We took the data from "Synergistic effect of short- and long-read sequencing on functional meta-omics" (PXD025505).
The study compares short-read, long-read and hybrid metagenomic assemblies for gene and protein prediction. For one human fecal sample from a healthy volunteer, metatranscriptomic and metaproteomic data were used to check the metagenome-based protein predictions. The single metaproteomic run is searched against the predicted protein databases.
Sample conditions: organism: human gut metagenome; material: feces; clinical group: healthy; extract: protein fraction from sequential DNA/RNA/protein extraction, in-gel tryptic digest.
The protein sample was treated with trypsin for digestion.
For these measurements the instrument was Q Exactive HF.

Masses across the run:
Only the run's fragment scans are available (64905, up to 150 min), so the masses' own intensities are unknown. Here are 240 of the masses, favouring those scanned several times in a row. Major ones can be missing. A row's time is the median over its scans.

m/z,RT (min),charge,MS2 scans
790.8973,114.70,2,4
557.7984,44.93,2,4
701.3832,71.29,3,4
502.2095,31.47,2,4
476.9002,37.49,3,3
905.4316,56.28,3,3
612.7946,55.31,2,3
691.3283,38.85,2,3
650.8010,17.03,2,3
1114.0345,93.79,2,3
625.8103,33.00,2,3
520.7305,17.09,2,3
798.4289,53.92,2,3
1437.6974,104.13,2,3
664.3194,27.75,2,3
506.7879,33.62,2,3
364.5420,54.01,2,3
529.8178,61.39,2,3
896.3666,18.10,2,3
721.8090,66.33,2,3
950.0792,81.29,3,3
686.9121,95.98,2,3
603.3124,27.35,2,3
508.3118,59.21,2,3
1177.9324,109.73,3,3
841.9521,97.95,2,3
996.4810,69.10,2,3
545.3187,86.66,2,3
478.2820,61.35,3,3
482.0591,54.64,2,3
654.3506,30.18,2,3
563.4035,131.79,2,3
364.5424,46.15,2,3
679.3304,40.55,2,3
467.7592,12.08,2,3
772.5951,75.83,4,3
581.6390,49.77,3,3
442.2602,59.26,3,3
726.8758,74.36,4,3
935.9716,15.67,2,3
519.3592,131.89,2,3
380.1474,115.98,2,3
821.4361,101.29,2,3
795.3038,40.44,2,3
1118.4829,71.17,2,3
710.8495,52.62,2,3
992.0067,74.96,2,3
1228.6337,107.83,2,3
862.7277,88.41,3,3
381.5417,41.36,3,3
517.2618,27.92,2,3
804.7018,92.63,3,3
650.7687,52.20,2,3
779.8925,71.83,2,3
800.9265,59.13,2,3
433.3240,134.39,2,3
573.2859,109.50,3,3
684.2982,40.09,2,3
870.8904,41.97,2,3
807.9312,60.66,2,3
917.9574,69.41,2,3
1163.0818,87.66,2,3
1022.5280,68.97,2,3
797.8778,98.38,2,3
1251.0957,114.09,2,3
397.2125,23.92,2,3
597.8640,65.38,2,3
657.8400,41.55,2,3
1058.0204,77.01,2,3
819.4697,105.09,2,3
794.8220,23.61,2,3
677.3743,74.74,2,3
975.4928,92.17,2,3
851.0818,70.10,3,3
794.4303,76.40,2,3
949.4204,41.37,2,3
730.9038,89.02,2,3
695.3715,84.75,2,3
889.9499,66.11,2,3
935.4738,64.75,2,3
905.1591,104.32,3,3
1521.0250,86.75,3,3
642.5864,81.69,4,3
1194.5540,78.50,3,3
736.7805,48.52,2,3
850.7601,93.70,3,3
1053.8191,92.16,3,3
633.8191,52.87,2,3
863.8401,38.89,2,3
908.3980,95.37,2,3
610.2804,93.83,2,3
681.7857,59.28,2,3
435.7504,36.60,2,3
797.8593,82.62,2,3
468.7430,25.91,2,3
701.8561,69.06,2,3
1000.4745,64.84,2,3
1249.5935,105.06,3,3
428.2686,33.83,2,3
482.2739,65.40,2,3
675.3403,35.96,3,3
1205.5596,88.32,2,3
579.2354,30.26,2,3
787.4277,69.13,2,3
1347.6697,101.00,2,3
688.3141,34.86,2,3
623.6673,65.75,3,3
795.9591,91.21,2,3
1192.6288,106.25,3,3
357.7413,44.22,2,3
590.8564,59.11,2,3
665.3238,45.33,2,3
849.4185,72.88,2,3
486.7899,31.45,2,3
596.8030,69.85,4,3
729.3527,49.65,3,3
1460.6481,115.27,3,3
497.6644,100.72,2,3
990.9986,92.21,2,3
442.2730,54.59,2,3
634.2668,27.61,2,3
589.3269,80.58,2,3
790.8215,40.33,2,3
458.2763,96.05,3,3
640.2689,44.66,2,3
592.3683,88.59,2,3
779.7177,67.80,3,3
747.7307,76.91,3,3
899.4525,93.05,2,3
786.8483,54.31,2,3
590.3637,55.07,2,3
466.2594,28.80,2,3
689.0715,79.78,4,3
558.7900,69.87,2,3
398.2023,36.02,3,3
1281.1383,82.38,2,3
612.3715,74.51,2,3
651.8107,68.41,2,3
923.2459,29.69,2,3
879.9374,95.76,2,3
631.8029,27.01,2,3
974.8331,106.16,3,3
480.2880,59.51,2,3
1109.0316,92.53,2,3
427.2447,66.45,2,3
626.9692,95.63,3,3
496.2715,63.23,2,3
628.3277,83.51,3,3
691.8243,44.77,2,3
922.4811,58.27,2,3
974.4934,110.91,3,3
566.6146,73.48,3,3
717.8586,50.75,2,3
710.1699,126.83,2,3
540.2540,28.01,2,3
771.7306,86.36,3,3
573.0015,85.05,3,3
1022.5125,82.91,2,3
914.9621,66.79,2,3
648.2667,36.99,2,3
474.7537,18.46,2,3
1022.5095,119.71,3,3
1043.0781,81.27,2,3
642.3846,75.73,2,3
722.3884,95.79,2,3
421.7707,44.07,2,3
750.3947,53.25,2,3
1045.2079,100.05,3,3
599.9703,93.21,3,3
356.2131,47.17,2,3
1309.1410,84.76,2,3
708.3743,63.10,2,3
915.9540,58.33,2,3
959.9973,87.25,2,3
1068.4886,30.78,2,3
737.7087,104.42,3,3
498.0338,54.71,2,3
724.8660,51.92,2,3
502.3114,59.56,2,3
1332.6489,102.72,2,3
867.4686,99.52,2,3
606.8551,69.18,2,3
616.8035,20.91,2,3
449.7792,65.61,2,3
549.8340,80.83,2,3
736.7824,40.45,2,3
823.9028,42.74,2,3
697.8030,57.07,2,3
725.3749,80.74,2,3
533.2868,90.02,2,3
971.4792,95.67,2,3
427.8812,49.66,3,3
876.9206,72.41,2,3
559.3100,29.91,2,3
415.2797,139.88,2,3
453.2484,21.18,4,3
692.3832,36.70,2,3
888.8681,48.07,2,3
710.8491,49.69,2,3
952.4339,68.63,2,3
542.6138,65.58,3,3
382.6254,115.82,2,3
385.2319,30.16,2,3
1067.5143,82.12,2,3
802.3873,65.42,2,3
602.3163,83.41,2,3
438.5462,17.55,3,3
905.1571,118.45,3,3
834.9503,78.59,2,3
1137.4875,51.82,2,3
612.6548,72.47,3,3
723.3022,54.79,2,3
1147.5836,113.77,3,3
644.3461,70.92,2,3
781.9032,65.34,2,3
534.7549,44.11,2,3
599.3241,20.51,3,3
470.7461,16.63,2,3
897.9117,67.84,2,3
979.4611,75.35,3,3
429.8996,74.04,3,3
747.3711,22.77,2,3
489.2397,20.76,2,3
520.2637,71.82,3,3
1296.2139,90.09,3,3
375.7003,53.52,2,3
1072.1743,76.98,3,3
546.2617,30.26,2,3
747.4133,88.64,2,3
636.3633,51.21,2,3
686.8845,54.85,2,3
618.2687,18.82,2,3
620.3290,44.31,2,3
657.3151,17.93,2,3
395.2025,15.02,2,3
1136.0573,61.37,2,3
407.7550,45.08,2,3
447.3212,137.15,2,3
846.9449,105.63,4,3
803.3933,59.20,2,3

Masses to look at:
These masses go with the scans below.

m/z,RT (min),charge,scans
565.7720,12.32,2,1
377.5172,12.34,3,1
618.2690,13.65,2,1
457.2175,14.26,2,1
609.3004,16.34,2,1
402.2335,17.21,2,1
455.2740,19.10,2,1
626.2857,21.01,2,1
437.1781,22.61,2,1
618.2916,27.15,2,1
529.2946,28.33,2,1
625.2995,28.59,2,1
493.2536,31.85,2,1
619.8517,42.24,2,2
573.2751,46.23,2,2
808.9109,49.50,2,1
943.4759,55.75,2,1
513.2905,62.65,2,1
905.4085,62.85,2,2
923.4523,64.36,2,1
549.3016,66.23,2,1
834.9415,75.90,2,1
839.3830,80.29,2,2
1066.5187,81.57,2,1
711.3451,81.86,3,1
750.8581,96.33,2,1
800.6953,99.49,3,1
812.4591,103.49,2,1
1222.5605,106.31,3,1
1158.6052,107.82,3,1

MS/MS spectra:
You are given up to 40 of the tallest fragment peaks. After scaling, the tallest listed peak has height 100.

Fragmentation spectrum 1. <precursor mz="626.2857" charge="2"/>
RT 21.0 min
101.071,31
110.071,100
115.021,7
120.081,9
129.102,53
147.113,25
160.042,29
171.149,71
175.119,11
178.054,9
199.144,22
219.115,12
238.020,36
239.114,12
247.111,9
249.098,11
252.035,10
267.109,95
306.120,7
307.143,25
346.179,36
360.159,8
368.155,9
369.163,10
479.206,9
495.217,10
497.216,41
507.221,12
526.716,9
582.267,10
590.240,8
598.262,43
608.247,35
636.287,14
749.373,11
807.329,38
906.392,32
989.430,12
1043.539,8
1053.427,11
Peptide candidates:
1. VVM[+15.9949]VGNEAEC[+57.0215]K, probability 0.90
Labelled peaks:
y1: 147.113
y2: 307.143
y4: 507.221
y7: 807.329
y8: 906.392
y9: 1053.427
b2: 199.144
b3: 346.179
y1-H2O: 129.102
y9-CH4SO: 989.430
a2: 171.149

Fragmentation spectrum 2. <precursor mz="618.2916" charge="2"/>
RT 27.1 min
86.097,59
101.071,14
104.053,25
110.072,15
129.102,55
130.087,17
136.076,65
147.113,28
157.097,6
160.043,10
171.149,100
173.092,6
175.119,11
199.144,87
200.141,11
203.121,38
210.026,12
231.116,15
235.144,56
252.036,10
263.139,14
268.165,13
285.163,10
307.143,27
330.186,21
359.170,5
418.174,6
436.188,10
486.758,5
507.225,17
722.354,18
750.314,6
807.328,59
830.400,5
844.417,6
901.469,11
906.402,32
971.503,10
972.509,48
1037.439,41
Relative to scan 1, the neutral mass is about 15.99 Da lighter. The peaks in common include scan 1's b2, y1, y2, y4, y7 and y8. Shifted by that mass: that scan's b3 to 330.186, y9 to 1037.439.
Peptide candidates:
1. VVMVGNEAEC[+57.0215]K, probability 0.99
Labelled peaks:
y1: 147.113
y2: 307.143
y3: 436.188
y4: 507.225
y6: 750.314
y7: 807.328
y8: 906.402
y9: 1037.439
b2: 199.144
b3: 330.186
y1-H2O: 129.102
y1-NH3: 130.087
y3-H2O: 418.174
a2: 171.149
int VG: 157.097
int VM-CO: 203.121
int VM: 231.116
M immonium: 104.053

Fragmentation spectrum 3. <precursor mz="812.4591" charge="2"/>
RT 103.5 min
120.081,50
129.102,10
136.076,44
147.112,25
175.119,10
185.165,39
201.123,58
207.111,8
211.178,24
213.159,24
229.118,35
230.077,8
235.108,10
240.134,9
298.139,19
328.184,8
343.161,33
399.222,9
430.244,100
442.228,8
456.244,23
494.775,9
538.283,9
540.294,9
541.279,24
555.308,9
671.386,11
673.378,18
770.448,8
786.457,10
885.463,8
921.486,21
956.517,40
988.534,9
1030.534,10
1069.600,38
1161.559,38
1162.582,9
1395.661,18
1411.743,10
Peptide candidates:
1. VLDNLLADVIQPWK, probability 0.99
Labelled peaks:
y1: 147.112
y3: 430.244
y5: 671.386
y6: 770.448
y8: 956.517
y9: 1069.600
y12: 1411.743
b2: 213.159
b3: 328.184
b4: 442.228
b5: 555.308
y1-H2O: 129.102
y4-H2O: 540.294
y4-NH3: 541.279
b5-NH3: 538.283
a2: 185.165
int LD-CO: 201.123
int LD: 229.118
int DN: 230.077
int LDN: 343.161
int LADV: 399.222
int LDNL: 456.244

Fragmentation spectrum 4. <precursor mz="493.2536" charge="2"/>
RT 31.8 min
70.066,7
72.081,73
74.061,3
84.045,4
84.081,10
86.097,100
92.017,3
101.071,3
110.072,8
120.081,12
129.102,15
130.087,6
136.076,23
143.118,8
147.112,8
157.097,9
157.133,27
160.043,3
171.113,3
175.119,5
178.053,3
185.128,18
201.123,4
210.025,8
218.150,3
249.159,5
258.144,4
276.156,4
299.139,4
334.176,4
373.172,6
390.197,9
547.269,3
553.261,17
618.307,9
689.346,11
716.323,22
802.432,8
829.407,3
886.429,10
Peptide candidates:
1. VGIYYNEK, probability 0.99
Labelled peaks:
y1: 147.112
y2: 276.156
y3: 390.197
y4: 553.261
y5: 716.323
y6: 829.407
y7: 886.429
b2: 157.097
y1-NH3: 130.087
y2-H2O: 258.144
y3-NH3: 373.172
a2: 129.102
int GI-CO: 143.118
int GI: 171.113
int GIY: 334.176
V immonium: 72.081
E-H2O immonium: 84.045
K-NH3 immonium: 84.081
L/I immonium: 86.097
Y immonium: 136.076

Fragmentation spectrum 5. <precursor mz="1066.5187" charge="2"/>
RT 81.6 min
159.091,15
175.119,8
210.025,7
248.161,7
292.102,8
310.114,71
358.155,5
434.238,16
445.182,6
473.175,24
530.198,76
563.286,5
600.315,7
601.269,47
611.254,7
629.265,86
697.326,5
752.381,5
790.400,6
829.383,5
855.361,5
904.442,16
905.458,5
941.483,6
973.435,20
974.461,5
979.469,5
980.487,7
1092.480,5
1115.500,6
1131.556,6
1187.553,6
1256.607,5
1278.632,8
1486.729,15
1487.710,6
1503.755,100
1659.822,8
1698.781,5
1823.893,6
Peptide candidates:
1. DGHYGVPQFNINNLEWTK, probability 0.99
Labelled peaks:
y2: 248.161
y3: 434.238
y4: 563.286
y6: 790.400
y7: 904.442
y10: 1278.632
y12: 1503.755
y12^2: 752.381
y14: 1659.822
y16^2: 980.487
b3: 310.114
b4: 473.175
b5: 530.198
b6: 629.265
b10: 1115.500
b15: 1698.781
y12-NH3: 1486.729
b3-H2O: 292.102
b6-H2O: 611.254
a4: 445.182
a6: 601.269
int PQFNI: 600.315
W immonium: 159.091

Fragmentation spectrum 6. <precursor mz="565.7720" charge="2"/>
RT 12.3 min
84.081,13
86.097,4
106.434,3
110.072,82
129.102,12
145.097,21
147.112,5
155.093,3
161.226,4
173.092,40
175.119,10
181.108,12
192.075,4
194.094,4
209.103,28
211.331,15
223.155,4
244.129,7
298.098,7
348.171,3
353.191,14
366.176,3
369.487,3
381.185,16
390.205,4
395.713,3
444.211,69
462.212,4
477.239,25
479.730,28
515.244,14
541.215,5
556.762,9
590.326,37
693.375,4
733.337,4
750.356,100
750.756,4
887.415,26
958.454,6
Peptide candidates:
1. TAAHC[+57.0215]ISNTR, probability 0.99
Labelled peaks:
y1: 175.119
y4: 477.239
y5: 590.326
y6: 750.356
y7: 887.415
y7^2: 444.211
y8: 958.454
y8^2: 479.730
y9^2: 515.244
b2: 173.092
b3: 244.129
b4: 381.185
b5: 541.215
y6-NH3: 733.337
a2: 145.097
a4: 353.191
precursor-H2O^2: 556.762
int AH-CO: 181.108
int AH: 209.103
int HC[+57.0215]: 298.098
L/I immonium: 86.097
H immonium: 110.072

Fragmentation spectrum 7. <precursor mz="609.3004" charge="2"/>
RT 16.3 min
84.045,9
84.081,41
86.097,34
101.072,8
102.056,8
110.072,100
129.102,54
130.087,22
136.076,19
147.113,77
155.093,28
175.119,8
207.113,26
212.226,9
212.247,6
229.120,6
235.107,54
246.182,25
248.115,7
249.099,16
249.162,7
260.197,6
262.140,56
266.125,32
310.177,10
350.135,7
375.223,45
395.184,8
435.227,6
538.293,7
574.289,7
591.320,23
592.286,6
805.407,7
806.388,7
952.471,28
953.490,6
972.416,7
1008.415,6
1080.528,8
Peptide candidates:
1. HQFAANSSEVK, probability 0.99
Labelled peaks:
y1: 147.113
y2: 246.182
y3: 375.223
y8: 805.407
y9: 952.471
y10: 1080.528
b2: 266.125
b9: 972.416
y1-H2O: 129.102
y1-NH3: 130.087
b2-H2O: 248.115
b2-NH3: 249.099
b3-H2O: 395.184
int EV: 229.120
E-H2O immonium: 84.045
K-NH3 immonium: 84.081
Q immonium: 101.072
E immonium: 102.056
H immonium: 110.072

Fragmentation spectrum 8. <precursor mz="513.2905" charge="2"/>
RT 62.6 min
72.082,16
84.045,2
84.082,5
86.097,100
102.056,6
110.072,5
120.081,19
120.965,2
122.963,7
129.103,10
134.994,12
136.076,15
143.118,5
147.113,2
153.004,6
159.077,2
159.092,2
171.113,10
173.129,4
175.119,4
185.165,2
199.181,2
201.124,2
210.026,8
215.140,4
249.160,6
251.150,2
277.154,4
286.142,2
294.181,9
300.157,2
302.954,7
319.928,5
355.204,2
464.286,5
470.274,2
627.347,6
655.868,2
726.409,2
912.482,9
Peptide candidates:
1. IGEVYGIFK, probability 0.90
Labelled peaks:
y1: 147.113
y2: 294.181
y4: 464.286
y5: 627.347
y6: 726.409
y8: 912.482
b2: 171.113
b3: 300.157
y1-H2O: 129.103
y2-NH3: 277.154
y6-NH3^2: 355.204
a2: 143.118
int GEV: 286.142
V immonium: 72.082
E-H2O immonium: 84.045
K-NH3 immonium: 84.082
L/I immonium: 86.097
E immonium: 102.056
F immonium: 120.081
Y immonium: 136.076

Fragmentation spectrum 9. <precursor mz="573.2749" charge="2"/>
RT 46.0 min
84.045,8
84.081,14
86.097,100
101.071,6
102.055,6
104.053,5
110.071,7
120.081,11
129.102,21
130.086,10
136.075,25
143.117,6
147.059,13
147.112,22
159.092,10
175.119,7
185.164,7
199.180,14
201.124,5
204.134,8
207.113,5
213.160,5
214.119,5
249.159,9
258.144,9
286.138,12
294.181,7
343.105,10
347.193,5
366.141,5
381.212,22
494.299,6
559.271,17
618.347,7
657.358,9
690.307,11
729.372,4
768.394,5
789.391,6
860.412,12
Peptide candidates:
1. DGIAVMPDAEK, probability 0.90
Labelled peaks:
y1: 147.112
y3: 347.193
y5: 559.271
y6: 690.307
y7: 789.391
y8: 860.412
b3: 286.138
y1-H2O: 129.102
y1-NH3: 130.086
a3: 258.144
E-H2O immonium: 84.045
K-NH3 immonium: 84.081
L/I immonium: 86.097
E immonium: 102.055
M immonium: 104.053

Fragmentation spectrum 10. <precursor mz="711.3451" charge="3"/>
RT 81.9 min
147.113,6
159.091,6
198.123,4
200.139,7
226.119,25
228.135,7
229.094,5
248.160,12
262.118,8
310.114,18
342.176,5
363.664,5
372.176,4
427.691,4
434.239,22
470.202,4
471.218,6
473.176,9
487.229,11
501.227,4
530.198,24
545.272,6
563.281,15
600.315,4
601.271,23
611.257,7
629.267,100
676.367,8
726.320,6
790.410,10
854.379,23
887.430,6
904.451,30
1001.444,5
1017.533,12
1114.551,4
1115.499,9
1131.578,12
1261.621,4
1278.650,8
The same neutral mass as scan 5, at another charge and at about the same time. Shared peaks include that scan's b6, b10, y2, y3, y4, y6, y7 and y10.
Peptide candidates:
1. DGHYGVPQFNINNLEWTK, probability 0.99
Labelled peaks:
y1: 147.113
y2: 248.160
y3: 434.239
y4: 563.281
y5: 676.367
y6: 790.410
y7: 904.451
y8: 1017.533
y9: 1131.578
y10: 1278.650
b3: 310.114
b4: 473.176
b5: 530.198
b6: 629.267
b7: 726.320
b7^2: 363.664
b8: 854.379
b8^2: 427.691
b9: 1001.444
b9^2: 501.227
b10: 1115.499
y4-H2O: 545.272
y7-NH3: 887.430
y9-NH3: 1114.551
y10-NH3: 1261.621
b6-H2O: 611.257
a6: 601.271
int PQ-CO: 198.123
int NI-CO: 200.139
int PQ: 226.119
int NI: 228.135
int NN: 229.094
int FN: 262.118
int NIN: 342.176
int NNLE: 471.218
int PQFN: 487.229
int PQFNI: 600.315
W immonium: 159.091

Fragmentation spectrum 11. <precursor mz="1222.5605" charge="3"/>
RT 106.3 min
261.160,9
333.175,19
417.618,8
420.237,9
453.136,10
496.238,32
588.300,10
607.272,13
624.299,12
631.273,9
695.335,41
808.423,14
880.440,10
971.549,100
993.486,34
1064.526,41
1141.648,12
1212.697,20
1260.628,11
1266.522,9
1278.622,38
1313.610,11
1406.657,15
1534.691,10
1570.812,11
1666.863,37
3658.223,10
Peptide candidates:
1. EVEC[+57.0215]LYEYLDNWDQTTAQQDVANALAQYGEK picked at isotope +1, probability 0.80
2. EVEC[+57.0215]LYEYLDN[+0.9840]WDQTTAQQDVANALAQYGEK, probability 0.05
3. anything else, probability 0.15
Either deamidation, or the instrument picked a heavier isotope.
Labelled peaks (first sequence):
y3: 333.175
y4: 496.238
y5: 624.299
y6: 695.335
y7: 808.423
y9: 993.486
y10: 1064.526
y12: 1278.622
b5: 631.273
y5-NH3: 607.272
y12-H2O: 1260.628

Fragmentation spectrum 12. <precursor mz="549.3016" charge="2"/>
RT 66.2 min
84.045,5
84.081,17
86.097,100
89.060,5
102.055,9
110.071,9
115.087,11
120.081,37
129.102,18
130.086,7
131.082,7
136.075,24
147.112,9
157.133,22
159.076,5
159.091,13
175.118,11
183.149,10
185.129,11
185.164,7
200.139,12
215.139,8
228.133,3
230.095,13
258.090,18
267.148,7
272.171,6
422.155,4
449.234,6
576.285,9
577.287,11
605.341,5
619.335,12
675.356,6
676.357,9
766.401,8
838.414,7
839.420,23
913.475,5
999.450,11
Peptide candidates:
1. AIFFGLSGTGK, probability 0.90
Labelled peaks:
y1: 147.112
y5: 449.234
y7: 619.335
y8: 766.401
y9: 913.475
b2: 185.129
y1-H2O: 129.102
y1-NH3: 130.086
a2: 157.133
int GT-CO: 131.082
int GT: 159.076
K-NH3 immonium: 84.081
L/I immonium: 86.097
F immonium: 120.081

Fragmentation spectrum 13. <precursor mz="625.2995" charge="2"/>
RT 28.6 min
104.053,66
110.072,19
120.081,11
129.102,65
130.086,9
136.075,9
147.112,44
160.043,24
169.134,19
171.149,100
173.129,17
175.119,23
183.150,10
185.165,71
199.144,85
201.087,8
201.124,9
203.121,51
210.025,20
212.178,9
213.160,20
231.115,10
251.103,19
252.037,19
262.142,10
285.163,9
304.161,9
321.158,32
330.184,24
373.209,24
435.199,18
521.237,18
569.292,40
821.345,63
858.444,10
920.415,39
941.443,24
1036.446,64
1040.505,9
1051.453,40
Against scan 2, this peptide measures about 14.02 Da heavier. The peaks in common include scan 2's b2, b3 and y1. Shifted by that mass: that scan's y2 to 321.158, y4 to 521.237, y7 to 821.345, y8 to 920.415, y9 to 1051.453.
Peptide candidates:
1. VVMVGNEAEC[+71.0371]K, probability 0.90
Labelled peaks:
y1: 147.112
y2: 321.158
y4: 521.237
y7: 821.345
y8: 920.415
y9: 1051.453
b2: 199.144
b3: 330.184
y1-H2O: 129.102
y1-NH3: 130.086
a2: 171.149
int EA: 201.087
int VM-CO: 203.121
int VM: 231.115
M immonium: 104.053

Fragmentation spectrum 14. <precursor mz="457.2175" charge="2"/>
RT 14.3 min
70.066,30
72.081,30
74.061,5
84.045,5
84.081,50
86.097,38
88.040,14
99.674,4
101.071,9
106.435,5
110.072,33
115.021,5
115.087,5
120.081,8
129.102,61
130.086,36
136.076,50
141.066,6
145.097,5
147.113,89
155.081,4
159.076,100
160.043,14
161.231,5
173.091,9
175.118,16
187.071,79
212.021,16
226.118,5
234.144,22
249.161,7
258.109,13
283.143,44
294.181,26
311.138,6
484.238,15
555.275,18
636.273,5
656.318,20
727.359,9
Peptide candidates:
1. DAATASYSK, probability 0.99
Labelled peaks:
y1: 147.113
y2: 234.144
y4: 484.238
y5: 555.275
y6: 656.318
y7: 727.359
b2: 187.071
b3: 258.109
y1-H2O: 129.102
y1-NH3: 130.086
a1: 88.040
a2: 159.076
int AT-CO: 145.097
int AT-H2O: 155.081
int AT: 173.091
T immonium: 74.061
K-NH3 immonium: 84.081
Y immonium: 136.076

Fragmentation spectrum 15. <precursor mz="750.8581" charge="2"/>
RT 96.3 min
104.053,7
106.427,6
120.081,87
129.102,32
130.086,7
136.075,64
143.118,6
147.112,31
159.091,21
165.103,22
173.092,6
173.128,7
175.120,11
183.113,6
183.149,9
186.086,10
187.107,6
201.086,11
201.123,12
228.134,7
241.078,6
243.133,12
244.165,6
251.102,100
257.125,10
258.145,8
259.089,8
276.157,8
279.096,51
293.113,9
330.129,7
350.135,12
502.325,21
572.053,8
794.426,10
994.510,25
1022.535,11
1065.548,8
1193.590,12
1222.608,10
Peptide candidates:
1. DYAEEVYEILEK, probability 0.99
Labelled peaks:
y1: 147.112
y2: 276.157
y4: 502.325
y6: 794.426
y8: 1022.535
y10: 1222.608
b2: 279.096
b3: 350.135
y1-H2O: 129.102
y1-NH3: 130.086
y2-H2O: 258.145
a2: 251.102
int AE-CO: 173.092
int AE: 201.086
int EI: 243.133
int EE: 259.089
int YE: 293.113
int AEE: 330.129
Y immonium: 136.075

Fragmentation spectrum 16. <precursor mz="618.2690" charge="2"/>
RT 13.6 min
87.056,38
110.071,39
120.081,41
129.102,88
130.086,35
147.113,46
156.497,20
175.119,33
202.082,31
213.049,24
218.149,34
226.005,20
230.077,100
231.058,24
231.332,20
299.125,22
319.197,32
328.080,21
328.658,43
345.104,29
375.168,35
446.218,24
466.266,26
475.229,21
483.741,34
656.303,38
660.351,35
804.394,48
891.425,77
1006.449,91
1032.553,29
Peptide candidates:
1. NDDSGSGHFTAK, probability 0.99
Labelled peaks:
y1: 147.113
y2: 218.149
y3: 319.197
y4: 466.266
y6: 660.351
y8: 804.394
y9: 891.425
y9^2: 446.218
y10: 1006.449
b2: 230.077
b3: 345.104
y1-H2O: 129.102
y1-NH3: 130.086
b2-NH3: 213.049
b3-NH3: 328.080
a1: 87.056
a2: 202.082
H immonium: 110.071
F immonium: 120.081

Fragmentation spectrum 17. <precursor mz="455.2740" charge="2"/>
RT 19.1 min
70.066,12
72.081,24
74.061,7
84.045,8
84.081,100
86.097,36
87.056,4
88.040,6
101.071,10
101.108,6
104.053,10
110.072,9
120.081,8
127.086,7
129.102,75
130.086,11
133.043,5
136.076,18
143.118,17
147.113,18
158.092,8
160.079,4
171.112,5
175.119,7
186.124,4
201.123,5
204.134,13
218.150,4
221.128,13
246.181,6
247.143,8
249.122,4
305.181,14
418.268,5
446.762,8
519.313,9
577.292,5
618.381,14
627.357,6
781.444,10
Peptide candidates:
1. KYVTLTGK, probability 0.99
Labelled peaks:
y1: 147.113
y2: 204.134
y3: 305.181
y4: 418.268
y5: 519.313
y6: 618.381
y7: 781.444
y1-H2O: 129.102
y1-NH3: 130.086
y2-H2O: 186.124
y4-NH3^2: 201.123
a1: 101.108
precursor-NH3^2: 446.762
V immonium: 72.081
T immonium: 74.061
K-NH3 immonium: 84.081
L/I immonium: 86.097
Y immonium: 136.076

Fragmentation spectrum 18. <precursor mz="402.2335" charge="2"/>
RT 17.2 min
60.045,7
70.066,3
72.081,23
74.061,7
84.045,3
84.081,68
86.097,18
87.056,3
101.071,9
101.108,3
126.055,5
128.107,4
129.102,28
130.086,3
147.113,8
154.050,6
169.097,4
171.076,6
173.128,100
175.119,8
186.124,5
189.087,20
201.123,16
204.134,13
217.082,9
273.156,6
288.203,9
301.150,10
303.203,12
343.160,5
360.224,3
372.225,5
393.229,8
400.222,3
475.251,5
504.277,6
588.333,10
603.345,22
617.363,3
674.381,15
Peptide candidates:
1. TVGSGVVGK, probability 0.98
Labelled peaks:
y1: 147.113
y2: 204.134
y3: 303.203
y7: 603.345
b2: 201.123
y1-H2O: 129.102
y1-NH3: 130.086
y2-H2O: 186.124
a1: 74.061
a2: 173.128
precursor-H2O^2: 393.229
int VGSG: 301.150
S immonium: 60.045
V immonium: 72.081
K-NH3 immonium: 84.081
K immonium: 101.108

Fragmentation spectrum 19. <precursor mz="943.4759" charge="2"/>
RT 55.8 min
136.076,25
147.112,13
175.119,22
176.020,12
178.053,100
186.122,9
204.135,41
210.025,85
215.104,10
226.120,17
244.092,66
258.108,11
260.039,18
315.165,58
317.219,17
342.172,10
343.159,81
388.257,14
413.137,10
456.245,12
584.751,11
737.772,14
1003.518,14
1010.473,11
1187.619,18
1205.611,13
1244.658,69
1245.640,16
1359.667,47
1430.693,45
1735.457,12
Peptide candidates:
1. AGDVIADGPSTSQGELALGK, probability 0.99
Labelled peaks:
y1: 147.112
y2: 204.135
y3: 317.219
y4: 388.257
y12: 1187.619
y13: 1244.658
y14: 1359.667
y15: 1430.693
b3: 244.092
b4: 343.159
b5: 456.245
y2-H2O: 186.122
a4: 315.165
int DV: 215.104

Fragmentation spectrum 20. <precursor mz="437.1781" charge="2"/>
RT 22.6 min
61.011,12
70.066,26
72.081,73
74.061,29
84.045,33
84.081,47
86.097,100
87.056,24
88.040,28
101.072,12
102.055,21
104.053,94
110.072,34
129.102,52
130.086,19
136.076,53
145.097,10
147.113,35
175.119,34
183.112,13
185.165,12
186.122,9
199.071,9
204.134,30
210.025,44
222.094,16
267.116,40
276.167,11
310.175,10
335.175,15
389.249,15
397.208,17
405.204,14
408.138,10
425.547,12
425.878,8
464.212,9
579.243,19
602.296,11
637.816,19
Peptide candidates:
1. MYDEMGK, probability 0.90
Labelled peaks:
y1: 147.113
y2: 204.134
y3: 335.175
y4: 464.212
y5: 579.243
y1-H2O: 129.102
y1-NH3: 130.086
y2-H2O: 186.122
a2: 267.116
int YDE: 408.138
E-H2O immonium: 84.045
K-NH3 immonium: 84.081
D immonium: 88.040
E immonium: 102.055
M immonium: 104.053
Y immonium: 136.076

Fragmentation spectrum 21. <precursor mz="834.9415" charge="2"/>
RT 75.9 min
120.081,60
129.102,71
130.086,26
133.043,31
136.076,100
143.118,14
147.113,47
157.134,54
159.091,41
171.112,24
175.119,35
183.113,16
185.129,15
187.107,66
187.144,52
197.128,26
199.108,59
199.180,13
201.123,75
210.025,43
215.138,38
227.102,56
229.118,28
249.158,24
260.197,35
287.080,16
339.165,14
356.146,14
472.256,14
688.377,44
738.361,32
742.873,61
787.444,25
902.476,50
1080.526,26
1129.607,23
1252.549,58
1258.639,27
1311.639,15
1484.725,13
Peptide candidates:
1. AIPEENLDVADLEIK, probability 0.99
Labelled peaks:
y1: 147.113
y2: 260.197
y6: 688.377
y7: 787.444
y8: 902.476
y10: 1129.607
y11: 1258.639
y13: 1484.725
y13^2: 742.873
b2: 185.129
y1-H2O: 129.102
y1-NH3: 130.086
a2: 157.134

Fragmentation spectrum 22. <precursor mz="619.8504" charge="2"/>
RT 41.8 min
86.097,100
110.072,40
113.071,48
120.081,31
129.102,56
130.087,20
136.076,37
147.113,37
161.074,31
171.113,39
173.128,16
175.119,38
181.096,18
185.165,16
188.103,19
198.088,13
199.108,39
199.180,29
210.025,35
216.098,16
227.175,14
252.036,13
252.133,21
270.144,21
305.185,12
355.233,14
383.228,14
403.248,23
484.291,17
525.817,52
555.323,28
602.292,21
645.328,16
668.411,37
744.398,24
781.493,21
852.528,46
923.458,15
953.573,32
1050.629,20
Peptide candidates:
1. GMPTAIIAHTVK, probability 0.99
Labelled peaks:
y1: 147.113
y4: 484.291
y5: 555.323
y6: 668.411
y7: 781.493
y8: 852.528
y9: 953.573
y10: 1050.629
y10^2: 525.817
y1-H2O: 129.102
y1-NH3: 130.087
a2: 161.074
int PT-CO: 171.113
int PT-H2O: 181.096
int PT: 199.108
int II-CO: 199.180
int II: 227.175
int PTA-H2O: 252.133
int PTA: 270.144
int PTAI: 383.228
L/I immonium: 86.097
H immonium: 110.072

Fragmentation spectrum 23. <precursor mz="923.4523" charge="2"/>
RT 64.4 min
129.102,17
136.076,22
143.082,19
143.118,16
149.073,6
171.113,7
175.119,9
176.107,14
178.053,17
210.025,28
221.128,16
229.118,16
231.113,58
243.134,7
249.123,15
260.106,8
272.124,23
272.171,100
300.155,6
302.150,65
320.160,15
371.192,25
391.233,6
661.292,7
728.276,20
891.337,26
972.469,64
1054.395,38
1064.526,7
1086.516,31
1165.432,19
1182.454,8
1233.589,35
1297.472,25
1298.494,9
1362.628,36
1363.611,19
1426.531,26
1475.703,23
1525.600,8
Peptide candidates:
1. AAEVIEFNPTLEENNR, probability 0.99
Labelled peaks:
y1: 175.119
y5: 661.292
y8: 972.469
y9: 1086.516
y10: 1233.589
y11: 1362.628
y12: 1475.703
b2: 143.082
b3: 272.124
b4: 371.192
int AEV: 300.155

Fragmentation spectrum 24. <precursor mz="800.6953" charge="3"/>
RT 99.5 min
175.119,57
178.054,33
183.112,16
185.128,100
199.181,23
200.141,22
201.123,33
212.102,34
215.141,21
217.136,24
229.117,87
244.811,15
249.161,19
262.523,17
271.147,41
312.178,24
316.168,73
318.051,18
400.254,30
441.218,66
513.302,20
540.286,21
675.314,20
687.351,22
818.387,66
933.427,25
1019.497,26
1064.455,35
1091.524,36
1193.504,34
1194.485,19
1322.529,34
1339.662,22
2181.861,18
Peptide candidates:
1. IAMLLDEGSFEEMDMFVEHR picked at isotope +1, probability 0.99
Labelled peaks:
y1: 175.119
y2: 312.178
y3: 441.218
y4: 540.286
y5: 687.351
y6: 818.387
y7: 933.427
y8: 1064.455
y9: 1193.504
y10: 1322.529
b2: 185.128
b3: 316.168
int LD-CO: 201.123
int LD: 229.117

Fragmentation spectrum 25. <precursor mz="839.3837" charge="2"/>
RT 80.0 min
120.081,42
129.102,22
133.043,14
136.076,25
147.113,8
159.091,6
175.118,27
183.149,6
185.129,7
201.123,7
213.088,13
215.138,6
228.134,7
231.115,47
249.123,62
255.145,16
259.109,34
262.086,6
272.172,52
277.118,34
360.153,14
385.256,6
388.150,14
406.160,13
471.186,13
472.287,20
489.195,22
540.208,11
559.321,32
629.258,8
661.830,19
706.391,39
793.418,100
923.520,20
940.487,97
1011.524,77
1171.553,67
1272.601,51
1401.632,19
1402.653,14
Peptide candidates:
1. EFETC[+57.0215]AFSFSSLPR, probability 0.99
Labelled peaks:
y1: 175.118
y2: 272.172
y3: 385.256
y4: 472.287
y5: 559.321
y6: 706.391
y7: 793.418
y8: 940.487
y9: 1011.524
y10: 1171.553
y11: 1272.601
y12: 1401.632
b2: 277.118
b3: 406.160
y2-NH3: 255.145
b2-H2O: 259.109
b3-H2O: 388.150
b4-H2O: 489.195
a2: 249.123
int SL: 201.123
int TC[+57.0215]: 262.086
F immonium: 120.081
C(cam) immonium: 133.043

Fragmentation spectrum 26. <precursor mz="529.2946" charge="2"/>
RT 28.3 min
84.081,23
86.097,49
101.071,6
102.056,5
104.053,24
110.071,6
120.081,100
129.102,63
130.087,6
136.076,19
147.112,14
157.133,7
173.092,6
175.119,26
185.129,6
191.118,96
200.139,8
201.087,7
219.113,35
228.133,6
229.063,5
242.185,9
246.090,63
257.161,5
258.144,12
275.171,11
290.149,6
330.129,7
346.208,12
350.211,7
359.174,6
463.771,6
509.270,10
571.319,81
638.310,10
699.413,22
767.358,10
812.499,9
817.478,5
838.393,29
Peptide candidates:
1. MNIKPLADR, probability 0.99
Labelled peaks:
y1: 175.119
y2: 290.149
y5: 571.319
y6: 699.413
y6^2: 350.211
y7: 812.499
y8^2: 463.771
b2: 246.090
b3: 359.174
b2-NH3: 229.063
K-NH3 immonium: 84.081
L/I immonium: 86.097
M immonium: 104.053

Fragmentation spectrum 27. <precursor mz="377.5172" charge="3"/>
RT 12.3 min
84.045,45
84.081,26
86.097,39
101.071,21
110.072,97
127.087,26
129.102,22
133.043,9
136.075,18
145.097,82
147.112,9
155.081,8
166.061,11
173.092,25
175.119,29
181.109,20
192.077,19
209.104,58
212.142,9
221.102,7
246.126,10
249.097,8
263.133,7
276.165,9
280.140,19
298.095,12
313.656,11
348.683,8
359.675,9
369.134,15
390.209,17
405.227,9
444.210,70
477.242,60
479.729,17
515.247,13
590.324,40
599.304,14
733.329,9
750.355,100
Same neutral mass as scan 6, at another charge and at about the same time. Shared peaks include that scan's b2, y1, y4, y5, y6, y7^2, y8^2 and y9^2.
Peptide candidates:
1. TAAHC[+57.0215]ISNTR, probability 0.99
Labelled peaks:
y1: 175.119
y2: 276.165
y3: 390.209
y4: 477.242
y5: 590.324
y6: 750.355
y7^2: 444.210
y8^2: 479.729
y9^2: 515.247
b2: 173.092
y6-NH3: 733.329
b2-H2O: 155.081
a2: 145.097
int AH-CO: 181.109
int AH: 209.104
int AAH: 280.140
int HC[+57.0215]: 298.095
int AHC[+57.0215]: 369.134
L/I immonium: 86.097
H immonium: 110.072
C(cam) immonium: 133.043

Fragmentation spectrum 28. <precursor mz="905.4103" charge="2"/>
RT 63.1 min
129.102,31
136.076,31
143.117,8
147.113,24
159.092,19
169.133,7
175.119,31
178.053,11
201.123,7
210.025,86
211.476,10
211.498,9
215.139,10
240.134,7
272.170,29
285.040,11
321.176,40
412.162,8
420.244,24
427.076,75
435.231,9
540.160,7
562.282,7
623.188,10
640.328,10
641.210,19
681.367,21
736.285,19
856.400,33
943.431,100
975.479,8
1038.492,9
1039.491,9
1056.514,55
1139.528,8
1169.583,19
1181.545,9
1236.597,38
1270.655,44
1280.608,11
Peptide candidates:
1. WSADNPTNQDVFYPR, probability 0.99
Labelled peaks:
y1: 175.119
y2: 272.170
y3: 435.231
y5: 681.367
y8: 1038.492
y10: 1236.597
Y immonium: 136.076
W immonium: 159.092
y8+i: 1039.491

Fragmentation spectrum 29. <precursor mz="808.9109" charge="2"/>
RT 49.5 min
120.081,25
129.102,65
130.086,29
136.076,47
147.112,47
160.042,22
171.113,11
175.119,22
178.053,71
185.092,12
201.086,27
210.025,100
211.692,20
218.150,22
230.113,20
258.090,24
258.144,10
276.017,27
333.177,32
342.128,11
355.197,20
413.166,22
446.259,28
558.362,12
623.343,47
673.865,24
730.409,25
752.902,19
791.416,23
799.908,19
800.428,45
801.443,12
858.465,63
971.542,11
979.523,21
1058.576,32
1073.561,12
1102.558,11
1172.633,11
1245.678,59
Peptide candidates:
1. QTEAESIGAGDIGAVAK, probability 0.99
Labelled peaks:
y1: 147.112
y2: 218.150
y6: 558.362
y8: 730.409
y9: 801.443
y10: 858.465
y11: 971.542
y12: 1058.576
b2: 230.113
y1-H2O: 129.102
y1-NH3: 130.086
b3-NH3: 342.128
b4-NH3: 413.166
precursor-H2O^2: 799.908
int SIG: 258.144

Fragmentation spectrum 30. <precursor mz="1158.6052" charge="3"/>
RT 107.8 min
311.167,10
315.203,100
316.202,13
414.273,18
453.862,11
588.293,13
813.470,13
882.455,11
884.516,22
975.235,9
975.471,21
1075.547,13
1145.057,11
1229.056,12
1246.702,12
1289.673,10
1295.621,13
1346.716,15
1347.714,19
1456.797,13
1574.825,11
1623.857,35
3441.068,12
Peptide candidates:
1. AVFTDLAADAVVSGGQTMNPATEDILAAIQSVPAK picked at isotope +2, probability 0.55
2. anything else, probability 0.45
Labelled peaks:
y3: 315.203
y4: 414.273
y8: 813.470
y9: 884.516
y16: 1623.857
b10: 975.471

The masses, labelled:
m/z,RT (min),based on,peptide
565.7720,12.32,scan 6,TAAHC[+57.0215]ISNTR
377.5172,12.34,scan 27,TAAHC[+57.0215]ISNTR
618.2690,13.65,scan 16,NDDSGSGHFTAK
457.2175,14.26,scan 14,DAATASYSK
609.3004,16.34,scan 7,HQFAANSSEVK
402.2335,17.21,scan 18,TVGSGVVGK
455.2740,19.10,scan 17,KYVTLTGK
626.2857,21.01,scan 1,VVM[+15.9949]VGNEAEC[+57.0215]K
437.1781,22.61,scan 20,MYDEMGK
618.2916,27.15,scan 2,VVMVGNEAEC[+57.0215]K
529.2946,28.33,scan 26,MNIKPLADR
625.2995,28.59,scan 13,VVMVGNEAEC[+71.0371]K
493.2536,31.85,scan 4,VGIYYNEK
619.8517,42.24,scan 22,GMPTAIIAHTVK
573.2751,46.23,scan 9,DGIAVMPDAEK
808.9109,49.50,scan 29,QTEAESIGAGDIGAVAK
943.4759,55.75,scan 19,AGDVIADGPSTSQGELALGK
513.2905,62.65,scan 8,IGEVYGIFK
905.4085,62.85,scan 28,WSADNPTNQDVFYPR
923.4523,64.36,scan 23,AAEVIEFNPTLEENNR
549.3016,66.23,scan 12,AIFFGLSGTGK
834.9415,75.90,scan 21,AIPEENLDVADLEIK
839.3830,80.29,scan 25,EFETC[+57.0215]AFSFSSLPR
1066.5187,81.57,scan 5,DGHYGVPQFNINNLEWTK
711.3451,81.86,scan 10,DGHYGVPQFNINNLEWTK
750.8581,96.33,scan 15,DYAEEVYEILEK
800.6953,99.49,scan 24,IAMLLDEGSFEEMDMFVEHR picked at isotope +1
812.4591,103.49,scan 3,VLDNLLADVIQPWK
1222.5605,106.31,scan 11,EVEC[+57.0215]LYEYLDNWDQTTAQQDVANALAQYGEK picked at isotope +1 (uncertain)
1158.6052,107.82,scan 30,AVFTDLAADAVVSGGQTMNPATEDILAAIQSVPAK picked at isotope +2 (uncertain)